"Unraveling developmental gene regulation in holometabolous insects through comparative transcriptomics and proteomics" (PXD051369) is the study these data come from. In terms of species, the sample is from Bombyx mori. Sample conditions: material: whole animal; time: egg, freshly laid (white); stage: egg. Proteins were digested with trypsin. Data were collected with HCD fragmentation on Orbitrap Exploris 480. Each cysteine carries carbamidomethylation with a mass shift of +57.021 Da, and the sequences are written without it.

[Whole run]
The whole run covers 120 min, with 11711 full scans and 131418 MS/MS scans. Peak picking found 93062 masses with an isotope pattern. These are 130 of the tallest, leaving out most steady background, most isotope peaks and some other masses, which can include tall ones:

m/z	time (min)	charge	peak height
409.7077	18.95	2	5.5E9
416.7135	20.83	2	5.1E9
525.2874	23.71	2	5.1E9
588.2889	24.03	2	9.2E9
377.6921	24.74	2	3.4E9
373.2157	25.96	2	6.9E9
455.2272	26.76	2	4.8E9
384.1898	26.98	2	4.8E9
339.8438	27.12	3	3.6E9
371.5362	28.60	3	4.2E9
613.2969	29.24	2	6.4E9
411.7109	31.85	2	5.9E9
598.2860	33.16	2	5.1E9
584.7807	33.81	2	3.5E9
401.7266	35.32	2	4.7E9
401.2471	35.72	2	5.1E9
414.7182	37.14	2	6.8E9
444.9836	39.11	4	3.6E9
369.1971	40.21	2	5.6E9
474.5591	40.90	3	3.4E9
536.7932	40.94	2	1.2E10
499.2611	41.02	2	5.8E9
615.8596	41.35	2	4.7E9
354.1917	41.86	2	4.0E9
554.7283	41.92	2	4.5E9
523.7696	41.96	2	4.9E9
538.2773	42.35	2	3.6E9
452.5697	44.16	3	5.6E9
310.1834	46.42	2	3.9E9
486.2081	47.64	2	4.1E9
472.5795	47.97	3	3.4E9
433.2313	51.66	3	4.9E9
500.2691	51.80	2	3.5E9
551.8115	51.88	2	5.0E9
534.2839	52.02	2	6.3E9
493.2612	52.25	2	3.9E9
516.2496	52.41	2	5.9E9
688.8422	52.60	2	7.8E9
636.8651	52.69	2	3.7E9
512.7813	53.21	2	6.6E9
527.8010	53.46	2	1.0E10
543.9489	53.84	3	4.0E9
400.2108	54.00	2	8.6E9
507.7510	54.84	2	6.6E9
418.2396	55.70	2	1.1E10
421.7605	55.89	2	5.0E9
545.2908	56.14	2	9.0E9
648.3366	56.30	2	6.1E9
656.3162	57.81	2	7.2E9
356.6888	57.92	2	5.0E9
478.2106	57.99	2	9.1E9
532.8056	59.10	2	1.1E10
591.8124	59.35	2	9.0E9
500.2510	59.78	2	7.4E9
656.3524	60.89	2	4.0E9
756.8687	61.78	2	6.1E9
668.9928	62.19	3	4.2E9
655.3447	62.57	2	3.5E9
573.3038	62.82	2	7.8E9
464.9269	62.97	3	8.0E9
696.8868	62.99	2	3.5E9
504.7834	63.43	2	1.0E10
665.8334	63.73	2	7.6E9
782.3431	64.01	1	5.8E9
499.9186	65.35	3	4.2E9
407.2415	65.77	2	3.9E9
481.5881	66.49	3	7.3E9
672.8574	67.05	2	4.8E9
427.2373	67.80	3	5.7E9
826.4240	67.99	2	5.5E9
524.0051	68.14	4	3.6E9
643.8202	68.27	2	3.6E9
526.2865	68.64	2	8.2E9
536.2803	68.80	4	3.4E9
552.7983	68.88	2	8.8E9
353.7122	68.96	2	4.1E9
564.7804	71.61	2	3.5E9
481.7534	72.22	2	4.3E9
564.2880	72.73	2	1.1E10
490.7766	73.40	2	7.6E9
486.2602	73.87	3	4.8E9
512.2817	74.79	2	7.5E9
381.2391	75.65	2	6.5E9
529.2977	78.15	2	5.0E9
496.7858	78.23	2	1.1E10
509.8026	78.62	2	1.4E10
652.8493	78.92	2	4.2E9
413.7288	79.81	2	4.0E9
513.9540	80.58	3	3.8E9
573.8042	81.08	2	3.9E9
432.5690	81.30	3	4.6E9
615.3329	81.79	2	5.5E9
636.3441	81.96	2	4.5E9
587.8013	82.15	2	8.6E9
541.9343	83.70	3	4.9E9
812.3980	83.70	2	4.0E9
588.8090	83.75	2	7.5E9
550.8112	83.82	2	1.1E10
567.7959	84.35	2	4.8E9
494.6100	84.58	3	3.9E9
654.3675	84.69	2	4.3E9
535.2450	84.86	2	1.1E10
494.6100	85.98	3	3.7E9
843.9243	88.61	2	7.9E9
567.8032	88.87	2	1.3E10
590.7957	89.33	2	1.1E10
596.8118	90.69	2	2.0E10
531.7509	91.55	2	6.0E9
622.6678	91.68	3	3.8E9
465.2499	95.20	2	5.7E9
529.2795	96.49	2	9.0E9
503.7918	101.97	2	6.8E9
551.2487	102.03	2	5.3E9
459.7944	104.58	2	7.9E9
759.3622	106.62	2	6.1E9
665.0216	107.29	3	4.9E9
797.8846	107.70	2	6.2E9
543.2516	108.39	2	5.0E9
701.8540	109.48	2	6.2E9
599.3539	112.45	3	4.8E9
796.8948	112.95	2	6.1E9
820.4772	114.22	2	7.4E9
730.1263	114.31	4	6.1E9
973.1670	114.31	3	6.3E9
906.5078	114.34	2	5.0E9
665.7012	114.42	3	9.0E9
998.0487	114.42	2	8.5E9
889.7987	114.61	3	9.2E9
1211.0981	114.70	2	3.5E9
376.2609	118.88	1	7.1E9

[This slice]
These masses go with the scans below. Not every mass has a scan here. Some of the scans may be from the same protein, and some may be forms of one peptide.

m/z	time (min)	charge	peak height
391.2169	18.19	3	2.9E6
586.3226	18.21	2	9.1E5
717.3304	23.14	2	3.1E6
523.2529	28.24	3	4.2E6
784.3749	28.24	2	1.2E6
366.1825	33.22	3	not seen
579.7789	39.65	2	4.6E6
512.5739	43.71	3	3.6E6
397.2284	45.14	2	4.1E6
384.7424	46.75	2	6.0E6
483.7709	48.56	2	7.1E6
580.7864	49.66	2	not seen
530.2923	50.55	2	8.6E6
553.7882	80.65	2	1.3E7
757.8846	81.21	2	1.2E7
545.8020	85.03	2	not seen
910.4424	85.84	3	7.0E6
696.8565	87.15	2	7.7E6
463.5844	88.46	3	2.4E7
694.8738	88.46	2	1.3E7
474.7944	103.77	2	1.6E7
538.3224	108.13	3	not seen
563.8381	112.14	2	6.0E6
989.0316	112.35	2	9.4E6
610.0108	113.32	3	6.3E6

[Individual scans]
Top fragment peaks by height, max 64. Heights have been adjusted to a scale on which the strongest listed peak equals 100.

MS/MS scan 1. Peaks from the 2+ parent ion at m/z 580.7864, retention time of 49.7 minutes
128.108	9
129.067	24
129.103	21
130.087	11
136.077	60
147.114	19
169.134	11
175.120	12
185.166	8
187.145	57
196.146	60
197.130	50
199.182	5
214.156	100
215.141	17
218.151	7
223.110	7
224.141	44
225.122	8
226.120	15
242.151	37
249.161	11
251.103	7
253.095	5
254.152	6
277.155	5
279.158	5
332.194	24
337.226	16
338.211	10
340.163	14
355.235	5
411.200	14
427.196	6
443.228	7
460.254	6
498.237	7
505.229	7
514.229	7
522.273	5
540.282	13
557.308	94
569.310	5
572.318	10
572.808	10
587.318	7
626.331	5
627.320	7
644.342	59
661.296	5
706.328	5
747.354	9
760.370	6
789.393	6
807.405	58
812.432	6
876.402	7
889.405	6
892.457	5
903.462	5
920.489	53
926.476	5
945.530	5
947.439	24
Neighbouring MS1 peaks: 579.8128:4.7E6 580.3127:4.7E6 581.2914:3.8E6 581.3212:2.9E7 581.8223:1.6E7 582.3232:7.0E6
Putative peptide: GTIEFVHDDK 90%
Labelled peaks:
ion	m/z
y1-H2O	129.103
y1	147.114
y1-NH3	130.087
y4	514.229
y7	889.405
y6	760.370
b3-H2O	254.152

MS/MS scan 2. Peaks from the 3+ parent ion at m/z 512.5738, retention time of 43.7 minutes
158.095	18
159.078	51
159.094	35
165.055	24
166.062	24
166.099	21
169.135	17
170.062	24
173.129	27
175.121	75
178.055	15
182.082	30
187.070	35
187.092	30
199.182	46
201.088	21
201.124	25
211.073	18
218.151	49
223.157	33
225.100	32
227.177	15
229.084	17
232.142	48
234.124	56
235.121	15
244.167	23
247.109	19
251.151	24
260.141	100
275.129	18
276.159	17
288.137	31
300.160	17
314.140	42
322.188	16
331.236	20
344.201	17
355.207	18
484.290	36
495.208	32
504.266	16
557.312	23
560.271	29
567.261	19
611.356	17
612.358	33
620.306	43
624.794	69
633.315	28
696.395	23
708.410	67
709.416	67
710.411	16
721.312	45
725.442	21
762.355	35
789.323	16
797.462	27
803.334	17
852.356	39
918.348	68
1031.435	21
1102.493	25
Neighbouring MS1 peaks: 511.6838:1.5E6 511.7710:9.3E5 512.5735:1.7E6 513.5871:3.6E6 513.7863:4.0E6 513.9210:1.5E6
Putative peptide: TWESERGEDDLAK 90%
Labelled peaks:
ion	m/z
a2	260.141
y11²⁺	624.794
y2	218.151
immonium W	159.094
b2	288.137
y10²⁺	560.271
y2-NH3	201.124
y3	331.236

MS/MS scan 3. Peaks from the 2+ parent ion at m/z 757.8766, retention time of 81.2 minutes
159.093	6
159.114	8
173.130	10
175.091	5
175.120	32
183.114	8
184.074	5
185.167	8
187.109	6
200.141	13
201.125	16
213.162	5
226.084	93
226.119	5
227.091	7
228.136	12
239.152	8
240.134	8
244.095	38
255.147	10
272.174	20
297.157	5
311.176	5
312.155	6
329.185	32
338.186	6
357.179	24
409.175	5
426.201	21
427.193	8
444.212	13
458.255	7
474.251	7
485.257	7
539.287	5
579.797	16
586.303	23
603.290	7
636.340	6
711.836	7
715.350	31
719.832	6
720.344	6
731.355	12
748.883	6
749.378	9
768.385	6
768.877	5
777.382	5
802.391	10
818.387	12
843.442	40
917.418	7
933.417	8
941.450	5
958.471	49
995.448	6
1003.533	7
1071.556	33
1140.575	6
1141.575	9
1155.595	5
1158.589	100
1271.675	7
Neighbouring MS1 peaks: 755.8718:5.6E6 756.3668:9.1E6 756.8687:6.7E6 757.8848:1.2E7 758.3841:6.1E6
Putative peptide: [Acetyl]-SNISLDKETFYR 90%
Labelled peaks:
ion	m/z
y9	1158.589
b2-H2O	226.084
y7	958.471
y6	843.442
b2	244.095
y8	1071.556
y1	175.120
a3	329.185
y5	715.350
b3	357.179
y4	586.303
b4-H2O	426.201
y9²⁺	579.797
int(IS)	201.125
b4	444.212
int(NI-CO)	200.141
int(NI)	228.136
int(IS-CO)	173.130
prec-NH3²⁺	749.378
int(IS-H2O)	183.114
y10	1271.675
y3	485.257
y10²⁺	636.340
y9-H2O	1140.575
y2	338.186
prec-H2O²⁺	748.883
b5-H2O	539.287
y7-NH3	941.450

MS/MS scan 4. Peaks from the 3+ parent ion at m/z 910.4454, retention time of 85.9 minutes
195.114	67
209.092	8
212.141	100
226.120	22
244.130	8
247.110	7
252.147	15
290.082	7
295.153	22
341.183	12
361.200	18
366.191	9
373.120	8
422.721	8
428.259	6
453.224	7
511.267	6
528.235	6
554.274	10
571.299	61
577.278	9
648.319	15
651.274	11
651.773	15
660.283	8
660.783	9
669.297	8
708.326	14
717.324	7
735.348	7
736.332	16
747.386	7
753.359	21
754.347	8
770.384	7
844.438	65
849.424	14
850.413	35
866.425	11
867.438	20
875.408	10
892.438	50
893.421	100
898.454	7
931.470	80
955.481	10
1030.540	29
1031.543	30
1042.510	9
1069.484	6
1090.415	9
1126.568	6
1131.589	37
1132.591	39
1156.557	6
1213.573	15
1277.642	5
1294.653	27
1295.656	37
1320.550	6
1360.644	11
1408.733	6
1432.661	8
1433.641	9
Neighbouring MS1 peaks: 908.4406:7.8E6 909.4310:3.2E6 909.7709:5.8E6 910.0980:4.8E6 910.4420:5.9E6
Putative peptide: DKPTTKPICEQAFGNSGPCFAYIK 90%
Labelled peaks:
ion	m/z
b2-H2O	226.120
y11	1213.573
b3	341.183
y12	1360.644
y8	955.481
y9	1042.510
b2	244.130
y7	898.454
y10	1156.557

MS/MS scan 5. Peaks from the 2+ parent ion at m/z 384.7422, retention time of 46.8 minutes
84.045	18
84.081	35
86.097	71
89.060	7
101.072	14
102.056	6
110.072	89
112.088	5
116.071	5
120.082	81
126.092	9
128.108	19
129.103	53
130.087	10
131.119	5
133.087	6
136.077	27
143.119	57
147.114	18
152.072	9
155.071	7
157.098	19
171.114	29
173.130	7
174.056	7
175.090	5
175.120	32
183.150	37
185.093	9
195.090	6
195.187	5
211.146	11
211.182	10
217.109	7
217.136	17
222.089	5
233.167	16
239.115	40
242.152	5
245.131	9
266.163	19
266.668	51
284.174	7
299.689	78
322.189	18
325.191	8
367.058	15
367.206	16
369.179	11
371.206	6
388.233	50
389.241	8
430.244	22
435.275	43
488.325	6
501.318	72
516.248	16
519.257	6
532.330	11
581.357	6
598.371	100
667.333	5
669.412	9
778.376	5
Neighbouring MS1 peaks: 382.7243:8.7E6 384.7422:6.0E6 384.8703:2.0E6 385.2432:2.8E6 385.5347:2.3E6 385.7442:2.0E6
Putative peptide: VAPLNVR 95%
Labelled peaks:
ion	m/z
y5	598.371
y5²⁺	299.689
y4	501.318
immonium L/I	86.097
a2	143.119
y3	388.233
y1	175.120
b2	171.114
y6	669.412
int(PLN)	325.191
y3-NH3	371.206
immonium R-NH3	112.088

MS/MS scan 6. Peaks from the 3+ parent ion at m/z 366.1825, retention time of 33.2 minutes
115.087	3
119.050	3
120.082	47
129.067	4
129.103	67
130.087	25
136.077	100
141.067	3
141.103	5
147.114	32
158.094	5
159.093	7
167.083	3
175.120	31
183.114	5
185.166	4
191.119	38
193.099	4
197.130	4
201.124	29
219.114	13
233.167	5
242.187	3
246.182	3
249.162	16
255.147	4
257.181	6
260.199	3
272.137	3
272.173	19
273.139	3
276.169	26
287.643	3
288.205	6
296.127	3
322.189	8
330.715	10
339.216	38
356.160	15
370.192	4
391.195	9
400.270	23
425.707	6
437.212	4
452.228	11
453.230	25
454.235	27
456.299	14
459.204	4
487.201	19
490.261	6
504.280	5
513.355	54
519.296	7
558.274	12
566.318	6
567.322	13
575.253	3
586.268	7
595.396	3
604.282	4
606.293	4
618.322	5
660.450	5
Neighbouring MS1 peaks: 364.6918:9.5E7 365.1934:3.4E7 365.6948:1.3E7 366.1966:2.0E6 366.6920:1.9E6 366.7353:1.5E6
Putative peptide: DLEGYKDTR 98%
Labelled peaks:
ion	m/z
immonium Y	136.077
y1	175.120
a2	201.124
y2	276.169
y3	391.195
y4	519.296
y7-H2O²⁺	425.707
y1-NH3	158.094
y6²⁺	370.192

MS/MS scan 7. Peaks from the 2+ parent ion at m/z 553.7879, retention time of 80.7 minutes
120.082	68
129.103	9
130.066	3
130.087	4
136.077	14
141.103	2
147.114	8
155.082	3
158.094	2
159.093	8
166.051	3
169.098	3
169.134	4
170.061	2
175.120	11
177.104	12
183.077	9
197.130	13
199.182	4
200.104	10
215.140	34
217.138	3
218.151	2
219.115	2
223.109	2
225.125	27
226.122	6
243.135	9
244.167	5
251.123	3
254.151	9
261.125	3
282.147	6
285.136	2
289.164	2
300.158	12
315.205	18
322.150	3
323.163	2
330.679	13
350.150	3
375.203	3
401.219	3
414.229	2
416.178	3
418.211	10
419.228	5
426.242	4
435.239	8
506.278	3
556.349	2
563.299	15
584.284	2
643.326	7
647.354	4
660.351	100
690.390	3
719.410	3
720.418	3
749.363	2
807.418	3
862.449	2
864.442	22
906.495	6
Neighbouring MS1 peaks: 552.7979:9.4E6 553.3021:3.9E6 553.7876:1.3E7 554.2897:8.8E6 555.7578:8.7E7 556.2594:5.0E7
Putative peptide: ELGFPGAPYR 99%
Labelled peaks:
ion	m/z
y6	660.351
immonium F	120.082
a2	215.140
b2-H2O	225.125
y8	864.442
y5	563.299
immonium Y	136.077
y6²⁺	330.679
b3	300.158
y1	175.120
y3-NH3	418.211
b2	243.135
y3	435.239
y6-NH3	643.326
int(PGA)	226.122
int(PG)	155.082
y7	807.418
y4	506.278
int(AP)	169.098
int(PY)	261.125
int(AP-CO)	141.103
y1-NH3	158.094

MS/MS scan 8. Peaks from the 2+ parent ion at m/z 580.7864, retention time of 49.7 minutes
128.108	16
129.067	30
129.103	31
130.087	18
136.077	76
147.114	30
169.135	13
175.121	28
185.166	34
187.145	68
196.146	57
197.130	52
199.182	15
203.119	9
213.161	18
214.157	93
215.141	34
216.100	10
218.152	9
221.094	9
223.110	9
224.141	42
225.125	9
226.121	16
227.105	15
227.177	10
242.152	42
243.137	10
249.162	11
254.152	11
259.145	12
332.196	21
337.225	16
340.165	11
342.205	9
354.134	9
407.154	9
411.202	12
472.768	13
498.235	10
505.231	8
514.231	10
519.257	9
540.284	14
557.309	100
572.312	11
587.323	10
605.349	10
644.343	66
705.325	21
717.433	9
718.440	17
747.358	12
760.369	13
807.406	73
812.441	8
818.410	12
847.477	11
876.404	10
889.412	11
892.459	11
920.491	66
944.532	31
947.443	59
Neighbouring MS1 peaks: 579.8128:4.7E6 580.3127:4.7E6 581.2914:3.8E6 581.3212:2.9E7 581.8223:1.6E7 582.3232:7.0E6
The same precursor as scan 1 and at about the same time. Shared peaks include that scan's y1, y4, y6 and y7.
Putative peptide: GTIEFVHDDK 90%
Labelled peaks:
ion	m/z
y1-H2O	129.103
y1	147.114
y1-NH3	130.087
y6	760.369
b3-H2O	254.152
y7	889.412
y4	514.231

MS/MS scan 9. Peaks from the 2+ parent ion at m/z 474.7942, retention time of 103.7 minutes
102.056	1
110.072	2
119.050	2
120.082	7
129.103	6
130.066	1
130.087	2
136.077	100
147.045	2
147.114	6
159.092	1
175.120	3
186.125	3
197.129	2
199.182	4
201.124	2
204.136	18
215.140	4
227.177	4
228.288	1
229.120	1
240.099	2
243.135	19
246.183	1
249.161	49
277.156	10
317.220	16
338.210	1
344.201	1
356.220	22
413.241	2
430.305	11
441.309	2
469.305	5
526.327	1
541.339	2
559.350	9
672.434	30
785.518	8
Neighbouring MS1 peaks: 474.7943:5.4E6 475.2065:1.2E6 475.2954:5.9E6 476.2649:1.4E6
Putative peptide: YLLELLGK 99%
Labelled peaks:
ion	m/z
immonium Y	136.077
a2	249.161
y6	672.434
int(LLE)	356.220
int(LE)	243.135
y2	204.136
y3	317.220
y4	430.305
b2	277.156
y5	559.350
y7	785.518
y1-H2O	129.103
y1	147.114
int(LLEL)	469.305
int(LL)	227.177
int(LL-CO)	199.182
int(LE-CO)	215.140
y2-H2O	186.125
y5-H2O	541.339
y1-NH3	130.087
int(ELLG)	413.241
immonium E	102.056
int(LLE-H2O)	338.210

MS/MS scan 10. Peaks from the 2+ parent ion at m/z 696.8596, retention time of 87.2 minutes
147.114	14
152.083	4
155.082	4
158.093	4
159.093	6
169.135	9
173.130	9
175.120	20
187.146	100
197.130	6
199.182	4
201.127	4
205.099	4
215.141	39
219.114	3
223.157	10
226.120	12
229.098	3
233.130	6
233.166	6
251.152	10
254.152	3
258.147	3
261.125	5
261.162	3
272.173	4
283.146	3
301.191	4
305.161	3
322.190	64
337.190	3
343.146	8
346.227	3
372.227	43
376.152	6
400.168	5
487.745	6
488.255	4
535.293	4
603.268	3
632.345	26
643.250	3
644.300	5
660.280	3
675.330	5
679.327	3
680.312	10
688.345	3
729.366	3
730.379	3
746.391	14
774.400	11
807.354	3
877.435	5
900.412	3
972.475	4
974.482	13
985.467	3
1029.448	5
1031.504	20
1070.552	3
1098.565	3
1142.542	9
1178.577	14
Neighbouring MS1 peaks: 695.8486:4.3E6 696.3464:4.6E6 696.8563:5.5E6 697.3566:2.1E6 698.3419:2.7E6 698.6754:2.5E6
Putative peptide: TLFGPMNPYPQK 99%
Labelled peaks:
ion	m/z
a2	187.146
y3	372.227
b2	215.141
y5	632.345
y9	1031.504
y10	1178.577
y6	746.391
y1	147.114
y8	974.482
int(PQ)	226.120
int(PMN)	343.146
int(LF-CO)	233.166
y8²⁺	487.745
b2-H2O	197.130
int(PY-CO)	233.130
y7	877.435
int(GPMN)	400.168
int(PY)	261.125
int(GP)	155.082
y4	535.293
int(FG)	205.099
y6-NH3	729.366
int(PMNPY)	603.268
y2-NH3	258.147
int(LF)	261.162
prec-NH3²⁺	688.345

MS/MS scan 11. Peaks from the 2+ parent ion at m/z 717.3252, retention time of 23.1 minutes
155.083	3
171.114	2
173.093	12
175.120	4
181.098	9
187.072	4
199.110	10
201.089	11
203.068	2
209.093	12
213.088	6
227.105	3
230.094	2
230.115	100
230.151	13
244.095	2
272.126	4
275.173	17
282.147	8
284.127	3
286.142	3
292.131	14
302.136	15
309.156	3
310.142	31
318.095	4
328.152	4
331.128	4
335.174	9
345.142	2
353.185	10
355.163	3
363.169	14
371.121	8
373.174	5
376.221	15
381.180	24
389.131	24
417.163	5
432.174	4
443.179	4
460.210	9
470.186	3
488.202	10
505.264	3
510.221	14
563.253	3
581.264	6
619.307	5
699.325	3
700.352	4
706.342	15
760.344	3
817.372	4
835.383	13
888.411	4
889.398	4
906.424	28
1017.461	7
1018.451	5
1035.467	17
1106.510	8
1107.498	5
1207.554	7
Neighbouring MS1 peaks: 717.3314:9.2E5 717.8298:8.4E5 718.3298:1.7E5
Putative peptide: EPTAEAESNETKQ 75% or something unlisted 25%
Labelled peaks:
ion	m/z
b3-H2O	310.142
y8	906.424
b4-H2O	381.180
y2	275.173
y9	1035.467
y3	376.221
int(TAE)	302.136
y6	706.342
b5-H2O	510.221
y7	835.383
int(TK)	230.151
int(TA)	173.093
b2-H2O	209.093
int(AE)	201.089
a2	199.110
y10	1106.510
y11	1207.554
y9-H2O	1017.461
b6-H2O	581.264
int(TAEA)	373.174
int(EAES)	417.163
y5	619.307
y8-NH3	889.398
int(ESN)	331.128
b3	328.152
int(AEA)	272.126
y7-H2O	817.372
y8-H2O	888.411
int(SNET)	432.174
b2	227.105
y4	505.264
int(TA-H2O)	155.083
int(TAE-H2O)	284.127
int(NE)	244.095
int(NET)	345.142

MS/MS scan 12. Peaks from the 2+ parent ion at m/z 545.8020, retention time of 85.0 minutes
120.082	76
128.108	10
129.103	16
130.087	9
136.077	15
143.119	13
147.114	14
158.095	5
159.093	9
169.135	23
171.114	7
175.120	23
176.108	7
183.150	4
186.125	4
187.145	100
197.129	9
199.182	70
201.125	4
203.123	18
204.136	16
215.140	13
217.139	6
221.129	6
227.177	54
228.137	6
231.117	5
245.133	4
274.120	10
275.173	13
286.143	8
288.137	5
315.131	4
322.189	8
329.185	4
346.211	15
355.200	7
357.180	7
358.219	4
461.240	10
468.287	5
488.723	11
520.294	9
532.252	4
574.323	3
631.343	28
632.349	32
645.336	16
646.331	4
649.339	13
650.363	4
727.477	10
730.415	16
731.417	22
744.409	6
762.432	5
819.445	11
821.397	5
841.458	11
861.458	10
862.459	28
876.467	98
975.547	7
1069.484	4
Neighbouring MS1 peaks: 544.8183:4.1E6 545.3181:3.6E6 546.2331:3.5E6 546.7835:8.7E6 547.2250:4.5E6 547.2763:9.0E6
Putative peptide: TLGGLEMTLR 99%
Labelled peaks:
ion	m/z
a2	187.145
y8	876.467
y1	175.120
b2	215.140
y5	649.339
y7	819.445
y4	520.294
b2-H2O	197.129
int(GGLE)	357.180
y6-H2O	744.409
int(LGG)	228.137
y1-NH3	158.095
b4	329.185

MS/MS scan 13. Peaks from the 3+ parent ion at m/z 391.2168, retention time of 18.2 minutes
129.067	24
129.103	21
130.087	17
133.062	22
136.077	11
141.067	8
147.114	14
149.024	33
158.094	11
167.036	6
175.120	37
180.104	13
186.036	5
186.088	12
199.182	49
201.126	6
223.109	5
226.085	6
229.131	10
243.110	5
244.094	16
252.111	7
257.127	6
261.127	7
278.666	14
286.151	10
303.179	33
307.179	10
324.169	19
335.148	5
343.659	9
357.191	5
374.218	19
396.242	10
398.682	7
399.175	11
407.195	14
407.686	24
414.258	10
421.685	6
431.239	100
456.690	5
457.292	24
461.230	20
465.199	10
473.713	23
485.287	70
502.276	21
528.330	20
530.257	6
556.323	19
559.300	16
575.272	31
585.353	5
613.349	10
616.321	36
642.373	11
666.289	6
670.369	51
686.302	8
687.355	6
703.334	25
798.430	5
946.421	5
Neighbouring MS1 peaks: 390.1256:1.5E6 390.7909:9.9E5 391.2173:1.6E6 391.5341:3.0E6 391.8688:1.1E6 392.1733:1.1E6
Putative peptide: RAVSAAGGAGAGAR 99%
Labelled peaks:
ion	m/z
y5	431.239
b5	485.287
b8	670.369
y1	175.120
y8	616.321
y3	303.179
int(AG)	129.067
a5	457.292
y6	502.276
a6	528.330
y4	374.218
b6	556.323
y7	559.300
b6²⁺	278.666
int(AGG)	186.088
y1-NH3	158.094
a8	642.373
y3-NH3	286.151
b7	613.349
b7²⁺	307.179
b4-H2O	396.242
y2-NH3	229.131
y9	687.355
int(AAGG)	257.127
a7	585.353
b10	798.430
y4-NH3	357.191
int(GGAG)	243.110

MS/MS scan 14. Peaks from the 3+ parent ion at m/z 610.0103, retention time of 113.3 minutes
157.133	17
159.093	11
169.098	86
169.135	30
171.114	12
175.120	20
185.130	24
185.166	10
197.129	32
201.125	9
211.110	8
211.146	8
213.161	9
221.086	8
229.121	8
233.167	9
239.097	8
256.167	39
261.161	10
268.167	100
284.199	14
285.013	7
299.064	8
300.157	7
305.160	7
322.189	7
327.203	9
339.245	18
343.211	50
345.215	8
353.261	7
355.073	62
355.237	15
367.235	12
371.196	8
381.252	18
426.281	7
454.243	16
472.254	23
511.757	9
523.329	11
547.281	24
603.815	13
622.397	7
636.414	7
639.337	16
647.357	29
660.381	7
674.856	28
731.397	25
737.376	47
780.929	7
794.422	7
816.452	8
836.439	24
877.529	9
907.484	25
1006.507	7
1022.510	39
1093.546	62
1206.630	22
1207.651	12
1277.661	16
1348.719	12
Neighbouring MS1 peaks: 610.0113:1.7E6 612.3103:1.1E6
Putative peptide: VPAVLAALADAVQHEPAR 99%
Labelled peaks:
ion	m/z
b3	268.167
int(PA)	169.098
y10	1093.546
y3	343.211
y6	737.376
y9	1022.510
int(LAA)	256.167
b2	197.129
a2	169.135
y13²⁺	674.856
y14²⁺	731.397
y8	907.484
y10²⁺	547.281
y7	836.439
int(LA)	185.130
y4	472.254
y11	1206.630
y1	175.120
int(PAVL)	381.252
int(LA-CO)	157.133
y12²⁺	639.337
y12	1277.661
y8²⁺	454.243
int(AVLA)	355.237
int(AVL)	284.199
y11²⁺	603.815
y13	1348.719
int(AV)	171.114
b4	367.235
int(PAVLAA)	523.329
int(VL-CO)	185.166
int(VL)	213.161
y9²⁺	511.757
int(AALA)	327.203
y16²⁺	816.452
int(ALAD)	371.196
int(LAD)	300.157
y15²⁺	780.929
b7	622.397
y5²⁺	305.160

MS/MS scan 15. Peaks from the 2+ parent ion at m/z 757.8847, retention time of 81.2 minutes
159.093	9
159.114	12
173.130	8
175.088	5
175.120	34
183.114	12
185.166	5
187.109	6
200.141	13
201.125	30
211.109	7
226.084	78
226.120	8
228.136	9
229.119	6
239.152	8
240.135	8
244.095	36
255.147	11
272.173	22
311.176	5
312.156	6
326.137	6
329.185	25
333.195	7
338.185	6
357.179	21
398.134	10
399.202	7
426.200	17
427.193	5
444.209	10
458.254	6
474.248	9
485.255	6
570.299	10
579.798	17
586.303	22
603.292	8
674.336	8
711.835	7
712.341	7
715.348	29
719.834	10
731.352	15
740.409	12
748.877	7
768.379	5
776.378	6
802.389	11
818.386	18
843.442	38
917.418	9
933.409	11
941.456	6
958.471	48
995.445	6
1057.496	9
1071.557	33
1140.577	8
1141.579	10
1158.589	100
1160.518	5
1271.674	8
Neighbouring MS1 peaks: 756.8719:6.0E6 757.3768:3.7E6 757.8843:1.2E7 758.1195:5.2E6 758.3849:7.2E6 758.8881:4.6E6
The same precursor as scan 3 and at about the same time. The peaks in common include scan 3's y4, y5, y6, y7, y8, y9, y9²⁺ and y10.
Putative peptide: [Acetyl]-SNISLDKETFYR 99%
Labelled peaks:
ion	m/z
y9	1158.589
b2-H2O	226.084
y7	958.471
y6	843.442
b2	244.095
y1	175.120
y8	1071.557
int(IS)	201.125
y5	715.348
a3	329.185
y4	586.303
b3	357.179
b4-H2O	426.200
y9²⁺	579.798
int(NI-CO)	200.141
int(IS-H2O)	183.114
b4	444.209
y9-H2O isotope	1141.579
int(NI)	228.136
y9-H2O	1140.577
y10	1271.674
int(IS-CO)	173.130
prec-H2O²⁺	748.877
y3	485.255
y2	338.185
int(LD)	229.119

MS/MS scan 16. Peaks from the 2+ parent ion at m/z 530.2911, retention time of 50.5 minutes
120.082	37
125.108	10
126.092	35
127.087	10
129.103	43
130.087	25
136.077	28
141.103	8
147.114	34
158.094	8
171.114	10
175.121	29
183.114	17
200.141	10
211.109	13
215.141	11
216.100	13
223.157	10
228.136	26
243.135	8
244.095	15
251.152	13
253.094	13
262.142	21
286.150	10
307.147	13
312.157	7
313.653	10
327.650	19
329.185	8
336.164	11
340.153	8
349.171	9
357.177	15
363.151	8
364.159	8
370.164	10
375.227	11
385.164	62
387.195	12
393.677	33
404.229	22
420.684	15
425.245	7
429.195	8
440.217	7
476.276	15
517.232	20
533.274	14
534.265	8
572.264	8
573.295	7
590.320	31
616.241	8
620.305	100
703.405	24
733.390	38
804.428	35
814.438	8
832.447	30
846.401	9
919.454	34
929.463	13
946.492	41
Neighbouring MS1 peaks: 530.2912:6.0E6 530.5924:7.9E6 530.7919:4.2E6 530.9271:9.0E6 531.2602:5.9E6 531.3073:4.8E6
Putative peptide: INELNTIDK 99%
Labelled peaks:
ion	m/z
y1-H2O	129.103
y8	946.492
y1	147.114
y5	590.320
y7	832.447
b2	228.136
y1-NH3	130.087
y6	703.405
y2	262.142
b3	357.177
y4	476.276
b2-NH3	211.109
y8-NH3	929.463
y3	375.227
a2	200.141
a3	329.185
b3-NH3	340.153
y7-H2O	814.438
y5-NH3	573.295

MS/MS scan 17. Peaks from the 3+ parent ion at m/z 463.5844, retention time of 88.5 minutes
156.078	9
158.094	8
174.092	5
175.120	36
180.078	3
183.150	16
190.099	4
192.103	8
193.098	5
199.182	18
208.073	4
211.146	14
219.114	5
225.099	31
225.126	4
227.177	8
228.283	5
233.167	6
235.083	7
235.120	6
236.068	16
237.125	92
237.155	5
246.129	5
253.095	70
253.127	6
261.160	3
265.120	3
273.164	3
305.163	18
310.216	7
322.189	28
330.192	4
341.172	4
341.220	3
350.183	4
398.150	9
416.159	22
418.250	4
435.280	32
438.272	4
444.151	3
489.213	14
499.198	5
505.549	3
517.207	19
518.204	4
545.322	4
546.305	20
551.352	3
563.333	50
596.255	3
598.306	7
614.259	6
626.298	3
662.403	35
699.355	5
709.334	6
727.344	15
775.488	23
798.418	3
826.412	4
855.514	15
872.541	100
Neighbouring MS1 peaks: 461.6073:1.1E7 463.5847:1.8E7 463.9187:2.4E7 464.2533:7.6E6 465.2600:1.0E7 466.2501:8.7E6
Putative peptide: TYDHPLVQLFR 99%
Labelled peaks:
ion	m/z
y7	872.541
a2	237.125
int(DH)	253.095
y4	563.333
y1	175.120
y5	662.403
int(DH-CO)	225.099
y2	322.189
y6	775.488
int(YDH)	416.159
y4-NH3	546.305
b4	517.207
y2-NH3	305.163
int(PL-CO)	183.150
b6	727.344
y7-NH3	855.514
int(PL)	211.146
a4	489.213
y1-NH3	158.094
int(PLV)	310.216
int(HP)	235.120
b6-H2O	709.334
int(LF-CO)	233.167
b5	614.259
b4-H2O	499.198
a6	699.355
b7	826.412
int(PLVQ)	438.272
y4-H2O	545.322
y3-NH3	418.250
b2	265.120
a7	798.418
int(LF)	261.160
int(LVQ)	341.220
b5-H2O	596.255

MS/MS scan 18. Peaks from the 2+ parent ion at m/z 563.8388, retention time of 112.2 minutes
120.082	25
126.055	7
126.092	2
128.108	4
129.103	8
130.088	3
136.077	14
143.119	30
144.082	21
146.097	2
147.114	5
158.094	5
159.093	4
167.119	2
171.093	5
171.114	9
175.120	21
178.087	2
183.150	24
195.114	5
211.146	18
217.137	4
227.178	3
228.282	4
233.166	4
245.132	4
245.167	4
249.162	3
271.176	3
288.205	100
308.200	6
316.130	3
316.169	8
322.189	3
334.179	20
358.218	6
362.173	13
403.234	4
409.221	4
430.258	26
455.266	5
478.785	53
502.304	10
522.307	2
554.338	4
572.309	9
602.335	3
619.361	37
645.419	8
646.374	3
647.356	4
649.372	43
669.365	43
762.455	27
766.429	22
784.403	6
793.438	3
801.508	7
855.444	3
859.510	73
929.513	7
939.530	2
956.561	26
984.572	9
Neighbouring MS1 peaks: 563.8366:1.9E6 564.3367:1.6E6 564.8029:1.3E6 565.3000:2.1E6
Putative peptide: GIPPLFVDLR 99%
Labelled peaks:
ion	m/z
y2	288.205
y7	859.510
y8²⁺	478.785
int(PPLFVD)	669.365
y5	649.372
a2	143.119
y6	762.455
y7²⁺	430.258
y8	956.561
immonium F	120.082
int(IP-CO)	183.150
y1	175.120
int(IP)	211.146
int(FVD)	362.173
y4	502.304
b2	171.114
int(PLFVD)	572.309
int(PLF)	358.218
int(IPP)	308.200
y1-NH3	158.094
int(PP)	195.114
int(PPLF)	455.266
y3	403.234
int(PPLFV)	554.338
y2-NH3	271.176
y8-NH3	939.530
int(PP-CO)	167.119

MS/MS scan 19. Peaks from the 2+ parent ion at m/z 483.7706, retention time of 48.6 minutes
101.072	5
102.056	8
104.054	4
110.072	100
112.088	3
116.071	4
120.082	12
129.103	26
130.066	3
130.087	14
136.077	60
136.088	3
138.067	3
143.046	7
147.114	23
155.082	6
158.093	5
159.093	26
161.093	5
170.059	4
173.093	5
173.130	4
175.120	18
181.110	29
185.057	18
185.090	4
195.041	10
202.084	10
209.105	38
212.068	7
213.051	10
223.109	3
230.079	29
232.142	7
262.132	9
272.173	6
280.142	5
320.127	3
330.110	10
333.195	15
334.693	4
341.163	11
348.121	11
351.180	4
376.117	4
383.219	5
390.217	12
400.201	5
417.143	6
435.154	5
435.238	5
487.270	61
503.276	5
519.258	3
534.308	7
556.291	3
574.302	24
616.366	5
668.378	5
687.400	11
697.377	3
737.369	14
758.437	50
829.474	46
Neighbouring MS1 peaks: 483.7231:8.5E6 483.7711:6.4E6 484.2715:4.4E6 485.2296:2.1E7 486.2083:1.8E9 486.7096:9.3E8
Putative peptide: HAAALWAAR 99%
Labelled peaks:
ion	m/z
immonium H	110.072
y7	758.437
y8	829.474
b2	209.105
a2	181.110
immonium W	159.093
y1	175.120
y6	687.400
b3-H2O	262.132
y5	616.366
y4	503.276
b3	280.142
y1-NH3	158.093
b4	351.180
immonium R-NH3	112.088
Probably co-isolated: DNYSPGWK, charge 2, m/z 483.72; its peaks: y1 147.114, b2 230.079, y2 333.195, y3 390.217, y4 487.270, y5 574.302, y6 737.369

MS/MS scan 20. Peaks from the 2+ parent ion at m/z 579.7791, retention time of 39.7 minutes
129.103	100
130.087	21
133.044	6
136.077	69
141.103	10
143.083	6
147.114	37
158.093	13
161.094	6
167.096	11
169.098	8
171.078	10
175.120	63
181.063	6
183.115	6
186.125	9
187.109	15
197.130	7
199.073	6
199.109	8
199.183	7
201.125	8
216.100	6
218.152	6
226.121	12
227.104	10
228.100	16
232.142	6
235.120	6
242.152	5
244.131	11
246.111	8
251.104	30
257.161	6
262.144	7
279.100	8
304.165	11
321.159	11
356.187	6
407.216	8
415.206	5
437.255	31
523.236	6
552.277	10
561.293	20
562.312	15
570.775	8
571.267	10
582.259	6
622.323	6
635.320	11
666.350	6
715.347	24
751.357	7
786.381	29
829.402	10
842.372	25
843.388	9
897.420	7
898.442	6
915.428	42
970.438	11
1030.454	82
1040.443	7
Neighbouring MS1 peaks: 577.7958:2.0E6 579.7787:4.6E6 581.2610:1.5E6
Putative peptide: KDEAYDYVR 99%
Labelled peaks:
ion	m/z
y8	1030.454
immonium Y	136.077
y1	175.120
y7	915.428
y3	437.255
int(YD-CO)	251.104
y6	786.381
y5	715.347
y1-NH3	158.093
b2-H2O	226.121
b2	244.131
b2-NH3	227.104
prec-NH3²⁺	571.267
y4	552.277
prec-H2O²⁺	570.775
int(YD)	279.100
y7-H2O	897.420
y2-NH3	257.161

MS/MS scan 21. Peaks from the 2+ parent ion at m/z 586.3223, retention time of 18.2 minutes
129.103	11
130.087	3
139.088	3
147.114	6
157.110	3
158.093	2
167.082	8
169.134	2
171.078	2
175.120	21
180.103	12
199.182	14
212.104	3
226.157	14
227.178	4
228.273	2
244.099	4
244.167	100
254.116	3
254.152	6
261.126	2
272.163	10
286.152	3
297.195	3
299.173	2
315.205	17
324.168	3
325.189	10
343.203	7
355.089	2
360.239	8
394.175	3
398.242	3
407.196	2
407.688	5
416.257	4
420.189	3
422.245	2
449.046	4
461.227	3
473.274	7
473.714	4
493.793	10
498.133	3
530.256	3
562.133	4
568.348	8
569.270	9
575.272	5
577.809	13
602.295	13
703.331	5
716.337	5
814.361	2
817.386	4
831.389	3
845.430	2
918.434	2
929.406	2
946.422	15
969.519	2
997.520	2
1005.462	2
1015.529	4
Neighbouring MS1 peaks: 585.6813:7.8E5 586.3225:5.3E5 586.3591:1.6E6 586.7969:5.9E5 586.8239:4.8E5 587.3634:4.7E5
Putative peptide: RAVSAAGGAGAGAR 60% or something unlisted 40%
Labelled peaks:
ion	m/z
y1	175.120
prec-NH3²⁺	577.809
y13	1015.529
y1-H2O	157.110
y3-NH3	286.152
y1-NH3	158.093
y11	845.430
b13	997.520
a13	969.519

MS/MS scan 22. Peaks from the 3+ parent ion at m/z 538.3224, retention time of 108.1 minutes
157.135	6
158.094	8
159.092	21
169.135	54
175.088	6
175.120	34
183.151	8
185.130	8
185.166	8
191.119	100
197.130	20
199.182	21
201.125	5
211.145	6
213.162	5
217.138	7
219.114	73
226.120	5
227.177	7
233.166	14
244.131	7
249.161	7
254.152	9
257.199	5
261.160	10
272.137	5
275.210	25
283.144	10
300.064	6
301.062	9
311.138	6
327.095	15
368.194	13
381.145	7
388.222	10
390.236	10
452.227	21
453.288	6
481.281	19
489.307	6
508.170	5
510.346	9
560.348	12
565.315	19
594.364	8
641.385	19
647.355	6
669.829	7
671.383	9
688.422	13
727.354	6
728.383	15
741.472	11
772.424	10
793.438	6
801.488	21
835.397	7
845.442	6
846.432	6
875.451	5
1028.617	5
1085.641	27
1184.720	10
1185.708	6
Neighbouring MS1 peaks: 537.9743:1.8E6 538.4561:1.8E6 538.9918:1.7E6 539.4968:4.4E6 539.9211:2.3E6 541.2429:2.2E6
Putative peptide: AFLPVGNIIQAVDKK 99%
Labelled peaks:
ion	m/z
a2	191.119
b2	219.114
y10	1085.641
y2	275.210
y7	801.488
y12²⁺	641.385
int(PVGNI)	481.281
int(PVGN)	368.194
y5	560.348
y3	390.236
y6-NH3	671.383
int(PVG)	254.152
int(PVGNII)	594.364
y4	489.307
y2-H2O	257.199
y9	1028.617

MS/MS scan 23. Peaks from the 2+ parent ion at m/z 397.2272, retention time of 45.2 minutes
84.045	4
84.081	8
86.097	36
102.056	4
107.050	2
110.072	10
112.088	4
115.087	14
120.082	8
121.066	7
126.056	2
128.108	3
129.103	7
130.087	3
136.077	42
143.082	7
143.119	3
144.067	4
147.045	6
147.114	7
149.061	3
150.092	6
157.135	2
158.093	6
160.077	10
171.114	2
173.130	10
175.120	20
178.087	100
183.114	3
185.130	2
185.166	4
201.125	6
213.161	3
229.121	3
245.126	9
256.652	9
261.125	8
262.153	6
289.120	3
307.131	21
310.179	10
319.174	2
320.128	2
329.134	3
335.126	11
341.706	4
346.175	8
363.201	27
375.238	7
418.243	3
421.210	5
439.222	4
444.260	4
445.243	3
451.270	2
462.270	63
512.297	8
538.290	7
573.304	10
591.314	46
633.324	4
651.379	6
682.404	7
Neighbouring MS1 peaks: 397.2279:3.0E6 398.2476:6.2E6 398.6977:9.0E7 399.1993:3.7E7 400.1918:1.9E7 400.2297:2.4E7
Putative peptide: AALVEYK 99%
Labelled peaks:
ion	m/z
immonium Y	136.077
immonium L/I	86.097
a2	115.087
y2	310.179
immonium K-NH3	84.081
b2	143.082
y1	147.114
y1-H2O	129.103
y4	538.290
y5	651.379
y3-H2O	421.210
y3	439.222
immonium E	102.056
immonium E-H2O	84.045
y1-NH3	130.087

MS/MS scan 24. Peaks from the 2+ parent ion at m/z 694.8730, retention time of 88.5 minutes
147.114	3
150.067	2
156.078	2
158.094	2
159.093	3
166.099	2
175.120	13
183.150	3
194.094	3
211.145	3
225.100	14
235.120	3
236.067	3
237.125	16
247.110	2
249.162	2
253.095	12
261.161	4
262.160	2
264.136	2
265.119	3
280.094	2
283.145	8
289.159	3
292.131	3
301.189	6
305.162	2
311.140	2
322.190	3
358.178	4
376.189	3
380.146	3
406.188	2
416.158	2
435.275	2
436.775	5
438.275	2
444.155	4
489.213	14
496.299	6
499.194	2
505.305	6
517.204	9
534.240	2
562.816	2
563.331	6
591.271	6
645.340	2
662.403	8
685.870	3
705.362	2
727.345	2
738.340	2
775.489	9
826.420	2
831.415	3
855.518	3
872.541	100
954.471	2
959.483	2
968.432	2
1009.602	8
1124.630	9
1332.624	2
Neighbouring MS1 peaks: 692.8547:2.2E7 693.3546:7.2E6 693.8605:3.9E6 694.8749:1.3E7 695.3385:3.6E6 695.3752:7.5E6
The same neutral mass as scan 17, in a different charge state and at about the same time. The peaks in common include that scan's b6, b7, y1, y2, y4, y5, y6 and y7.
Putative peptide: TYDHPLVQLFR 99%
Labelled peaks:
ion	m/z
y7	872.541
a2	237.125
a4	489.213
int(DH-CO)	225.100
y1	175.120
int(DH)	253.095
b4	517.204
y6	775.489
y9	1124.630
y5	662.403
y8	1009.602
y4	563.331
y8²⁺	505.305
y7²⁺	436.775
int(LF)	261.161
b3	380.146
b2	265.119
y7-NH3	855.518
int(PL)	211.145
prec-H2O²⁺	685.870
int(HP)	235.120
int(PL-CO)	183.150
y2	322.190
int(PLVQ)	438.275
y3	435.275
y9²⁺	562.816
int(YDH)	416.158
y1-NH3	158.094
y2-NH3	305.162
b2-H2O	247.110
b7	826.420
b4-H2O	499.194
b6	727.345
b8	954.471

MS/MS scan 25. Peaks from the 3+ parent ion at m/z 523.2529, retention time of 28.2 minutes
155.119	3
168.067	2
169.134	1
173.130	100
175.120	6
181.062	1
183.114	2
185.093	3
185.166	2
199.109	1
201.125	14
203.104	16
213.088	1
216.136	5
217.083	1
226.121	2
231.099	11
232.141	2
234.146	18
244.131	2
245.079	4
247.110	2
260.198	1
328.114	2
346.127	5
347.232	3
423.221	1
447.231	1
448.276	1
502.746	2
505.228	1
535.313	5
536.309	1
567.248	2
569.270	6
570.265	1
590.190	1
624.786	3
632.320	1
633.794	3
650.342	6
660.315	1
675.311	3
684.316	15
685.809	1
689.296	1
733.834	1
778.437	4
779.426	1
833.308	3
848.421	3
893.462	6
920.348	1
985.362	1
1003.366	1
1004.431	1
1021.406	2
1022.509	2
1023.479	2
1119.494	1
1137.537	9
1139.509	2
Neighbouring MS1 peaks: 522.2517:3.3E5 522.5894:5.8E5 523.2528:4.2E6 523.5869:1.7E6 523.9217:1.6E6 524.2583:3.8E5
Putative peptide: TVTEDEDKDSTLSK 99%
Labelled peaks:
ion	m/z
a2	173.130
y2	234.146
int(TE-CO)	203.104
y12²⁺	684.316
b2	201.125
int(TE)	231.099
y10	1137.537
y6	650.342
y10²⁺	569.270
y8	893.462
y5	535.313
y2-H2O	216.136
int(TED)	346.127
y7	778.437
int(ED)	245.079
y11²⁺	633.794
y11-H2O²⁺	624.786
y3	347.232
y12-H2O²⁺	675.311
y9	1022.509
int(DK)	244.131
int(TED-H2O)	328.114
b2-H2O	183.114
y8²⁺	447.231
y4	448.276
int(TE-H2O)	213.088
int(ED-CO)	217.083

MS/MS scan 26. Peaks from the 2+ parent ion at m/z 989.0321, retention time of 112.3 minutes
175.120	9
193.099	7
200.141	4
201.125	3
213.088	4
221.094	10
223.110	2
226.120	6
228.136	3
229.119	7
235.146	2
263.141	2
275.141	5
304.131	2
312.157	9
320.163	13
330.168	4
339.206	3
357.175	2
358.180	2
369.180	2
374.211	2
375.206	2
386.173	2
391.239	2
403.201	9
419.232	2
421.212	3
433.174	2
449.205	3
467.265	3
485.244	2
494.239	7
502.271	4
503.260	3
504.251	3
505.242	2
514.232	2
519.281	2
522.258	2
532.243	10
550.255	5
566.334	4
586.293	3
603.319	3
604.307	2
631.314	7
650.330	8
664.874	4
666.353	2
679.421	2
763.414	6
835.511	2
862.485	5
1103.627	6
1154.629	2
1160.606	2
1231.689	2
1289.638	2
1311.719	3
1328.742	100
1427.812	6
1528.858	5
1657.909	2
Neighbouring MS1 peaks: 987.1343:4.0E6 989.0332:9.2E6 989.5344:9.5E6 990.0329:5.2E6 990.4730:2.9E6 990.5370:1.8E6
Putative peptide: GYVETVPQLQVLGVGFDR 99%
Labelled peaks:
ion	m/z
y12	1328.742
b3	320.163
b5-H2O	532.243
b2	221.094
y1	175.120
int(VET-H2O)	312.157
y6	650.330
y4	494.239
b6-H2O	631.314
a2	193.099
int(VE)	229.119
int(PQ)	226.120
y7	763.414
y13	1427.812
y10	1103.627
b5	550.255
y8	862.485
y14	1528.858
y12²⁺	664.874
int(VET)	330.168
int(QV-CO)	200.141
int(PQLQV)	566.334
int(PQLQ)	467.265
b4	449.205
y12-NH3	1311.719
int(PQL)	339.206
a4	421.212
int(TV)	201.125
int(QV)	228.136
a5	522.258
y11	1231.689
y15	1657.909
int(YV-CO)	235.146
int(PQLQVL)	679.421
int(YV)	263.141

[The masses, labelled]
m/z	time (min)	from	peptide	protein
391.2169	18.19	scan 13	RAVSAAGGAGAGAR	Hypoxia up-regulated protein 1 (A0A1L6UW57)
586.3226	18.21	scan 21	RAVSAAGGAGAGAR (uncertain)	Hypoxia up-regulated protein 1 (A0A1L6UW57), if the peptide is right
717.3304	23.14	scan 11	EPTAEAESNETKQ (uncertain)	-
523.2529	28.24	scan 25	TVTEDEDKDSTLSK	Hypoxia up-regulated protein 1 (A0A1L6UW57)
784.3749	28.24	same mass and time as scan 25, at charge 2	TVTEDEDKDSTLSK	Hypoxia up-regulated protein 1 (A0A1L6UW57)
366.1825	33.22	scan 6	DLEGYKDTR	N-alpha-acetyltransferase 15, NatA auxiliary subunit (A0A8R1WJQ2)
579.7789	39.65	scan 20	KDEAYDYVR	N-alpha-acetyltransferase 15, NatA auxiliary subunit (A0A8R1WJQ2)
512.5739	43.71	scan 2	TWESERGEDDLAK	Tetratricopeptide repeat protein 14 homolog (A0A8R2AIW7)
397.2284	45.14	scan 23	AALVEYK	Hypoxia up-regulated protein 1 (A0A1L6UW57)
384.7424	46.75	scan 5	VAPLNVR	Hypoxia up-regulated protein 1 (A0A1L6UW57)
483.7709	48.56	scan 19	HAAALWAAR	N-alpha-acetyltransferase 15, NatA auxiliary subunit (A0A8R1WJQ2)
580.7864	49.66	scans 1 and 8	GTIEFVHDDK	Hypoxia up-regulated protein 1 (A0A1L6UW57)
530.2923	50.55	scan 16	INELNTIDK	Hypoxia up-regulated protein 1 (A0A1L6UW57)
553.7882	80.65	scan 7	ELGFPGAPYR	FACT complex subunit (A0A8R1WE03)
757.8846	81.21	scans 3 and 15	[Acetyl]-SNISLDKETFYR	FACT complex subunit (A0A8R1WE03)
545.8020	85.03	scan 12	TLGGLEMTLR	Hypoxia up-regulated protein 1 (A0A1L6UW57)
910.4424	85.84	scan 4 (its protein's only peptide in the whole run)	DKPTTKPICEQAFGNSGPCFAYIK	Chymotrypsin inhibitor SCI-II (P10832) (rests on one peptide)
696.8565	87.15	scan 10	TLFGPMNPYPQK	Hypoxia up-regulated protein 1 (A0A1L6UW57)
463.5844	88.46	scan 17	TYDHPLVQLFR	Hypoxia up-regulated protein 1 (A0A1L6UW57)
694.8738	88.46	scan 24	TYDHPLVQLFR	Hypoxia up-regulated protein 1 (A0A1L6UW57)
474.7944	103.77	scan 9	YLLELLGK	Hypoxia up-regulated protein 1 (A0A1L6UW57)
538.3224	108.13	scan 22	AFLPVGNIIQAVDKK	Tetratricopeptide repeat protein 14 homolog (A0A8R2AIW7)
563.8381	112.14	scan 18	GIPPLFVDLR	N-alpha-acetyltransferase 15, NatA auxiliary subunit (A0A8R1WJQ2)
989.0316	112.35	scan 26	GYVETVPQLQVLGVGFDR	Hypoxia up-regulated protein 1 (A0A1L6UW57)
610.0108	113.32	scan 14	VPAVLAALADAVQHEPAR	Hypoxia up-regulated protein 1 (A0A1L6UW57)

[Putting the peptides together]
- Scans 1, 5, 8, 9, 10, 12, 13, 14, 16, 17, 23, 24, 25 and 26: 12 peptides of Hypoxia up-regulated protein 1 (101746297, A0A1L6UW57). These scans cover residues 93-111, 125-134, 233-239, 247-274, 357-370, 380-397, 422-428, 453-464, 550-563 and 649-657 of its 914 residues. Scan 21 may belong here too.
- Scans 2 and 22: 2 peptides of Tetratricopeptide repeat protein 14 homolog (A0A8R2AIW7). These scans cover residues 24-36 and 168-182 of its 1163 residues.
- Scans 3, 7 and 15: 2 peptides of FACT complex subunit (A0A8R1WE03). These scans cover residues 2-13 and 809-818 of its 1139 residues.
- Scans 6, 18, 19 and 20: 4 peptides of N-alpha-acetyltransferase 15, NatA auxiliary subunit (A0A8R1WJQ2). These scans cover residues 63-71, 130-138, 321-330 and 762-770 of its 864 residues.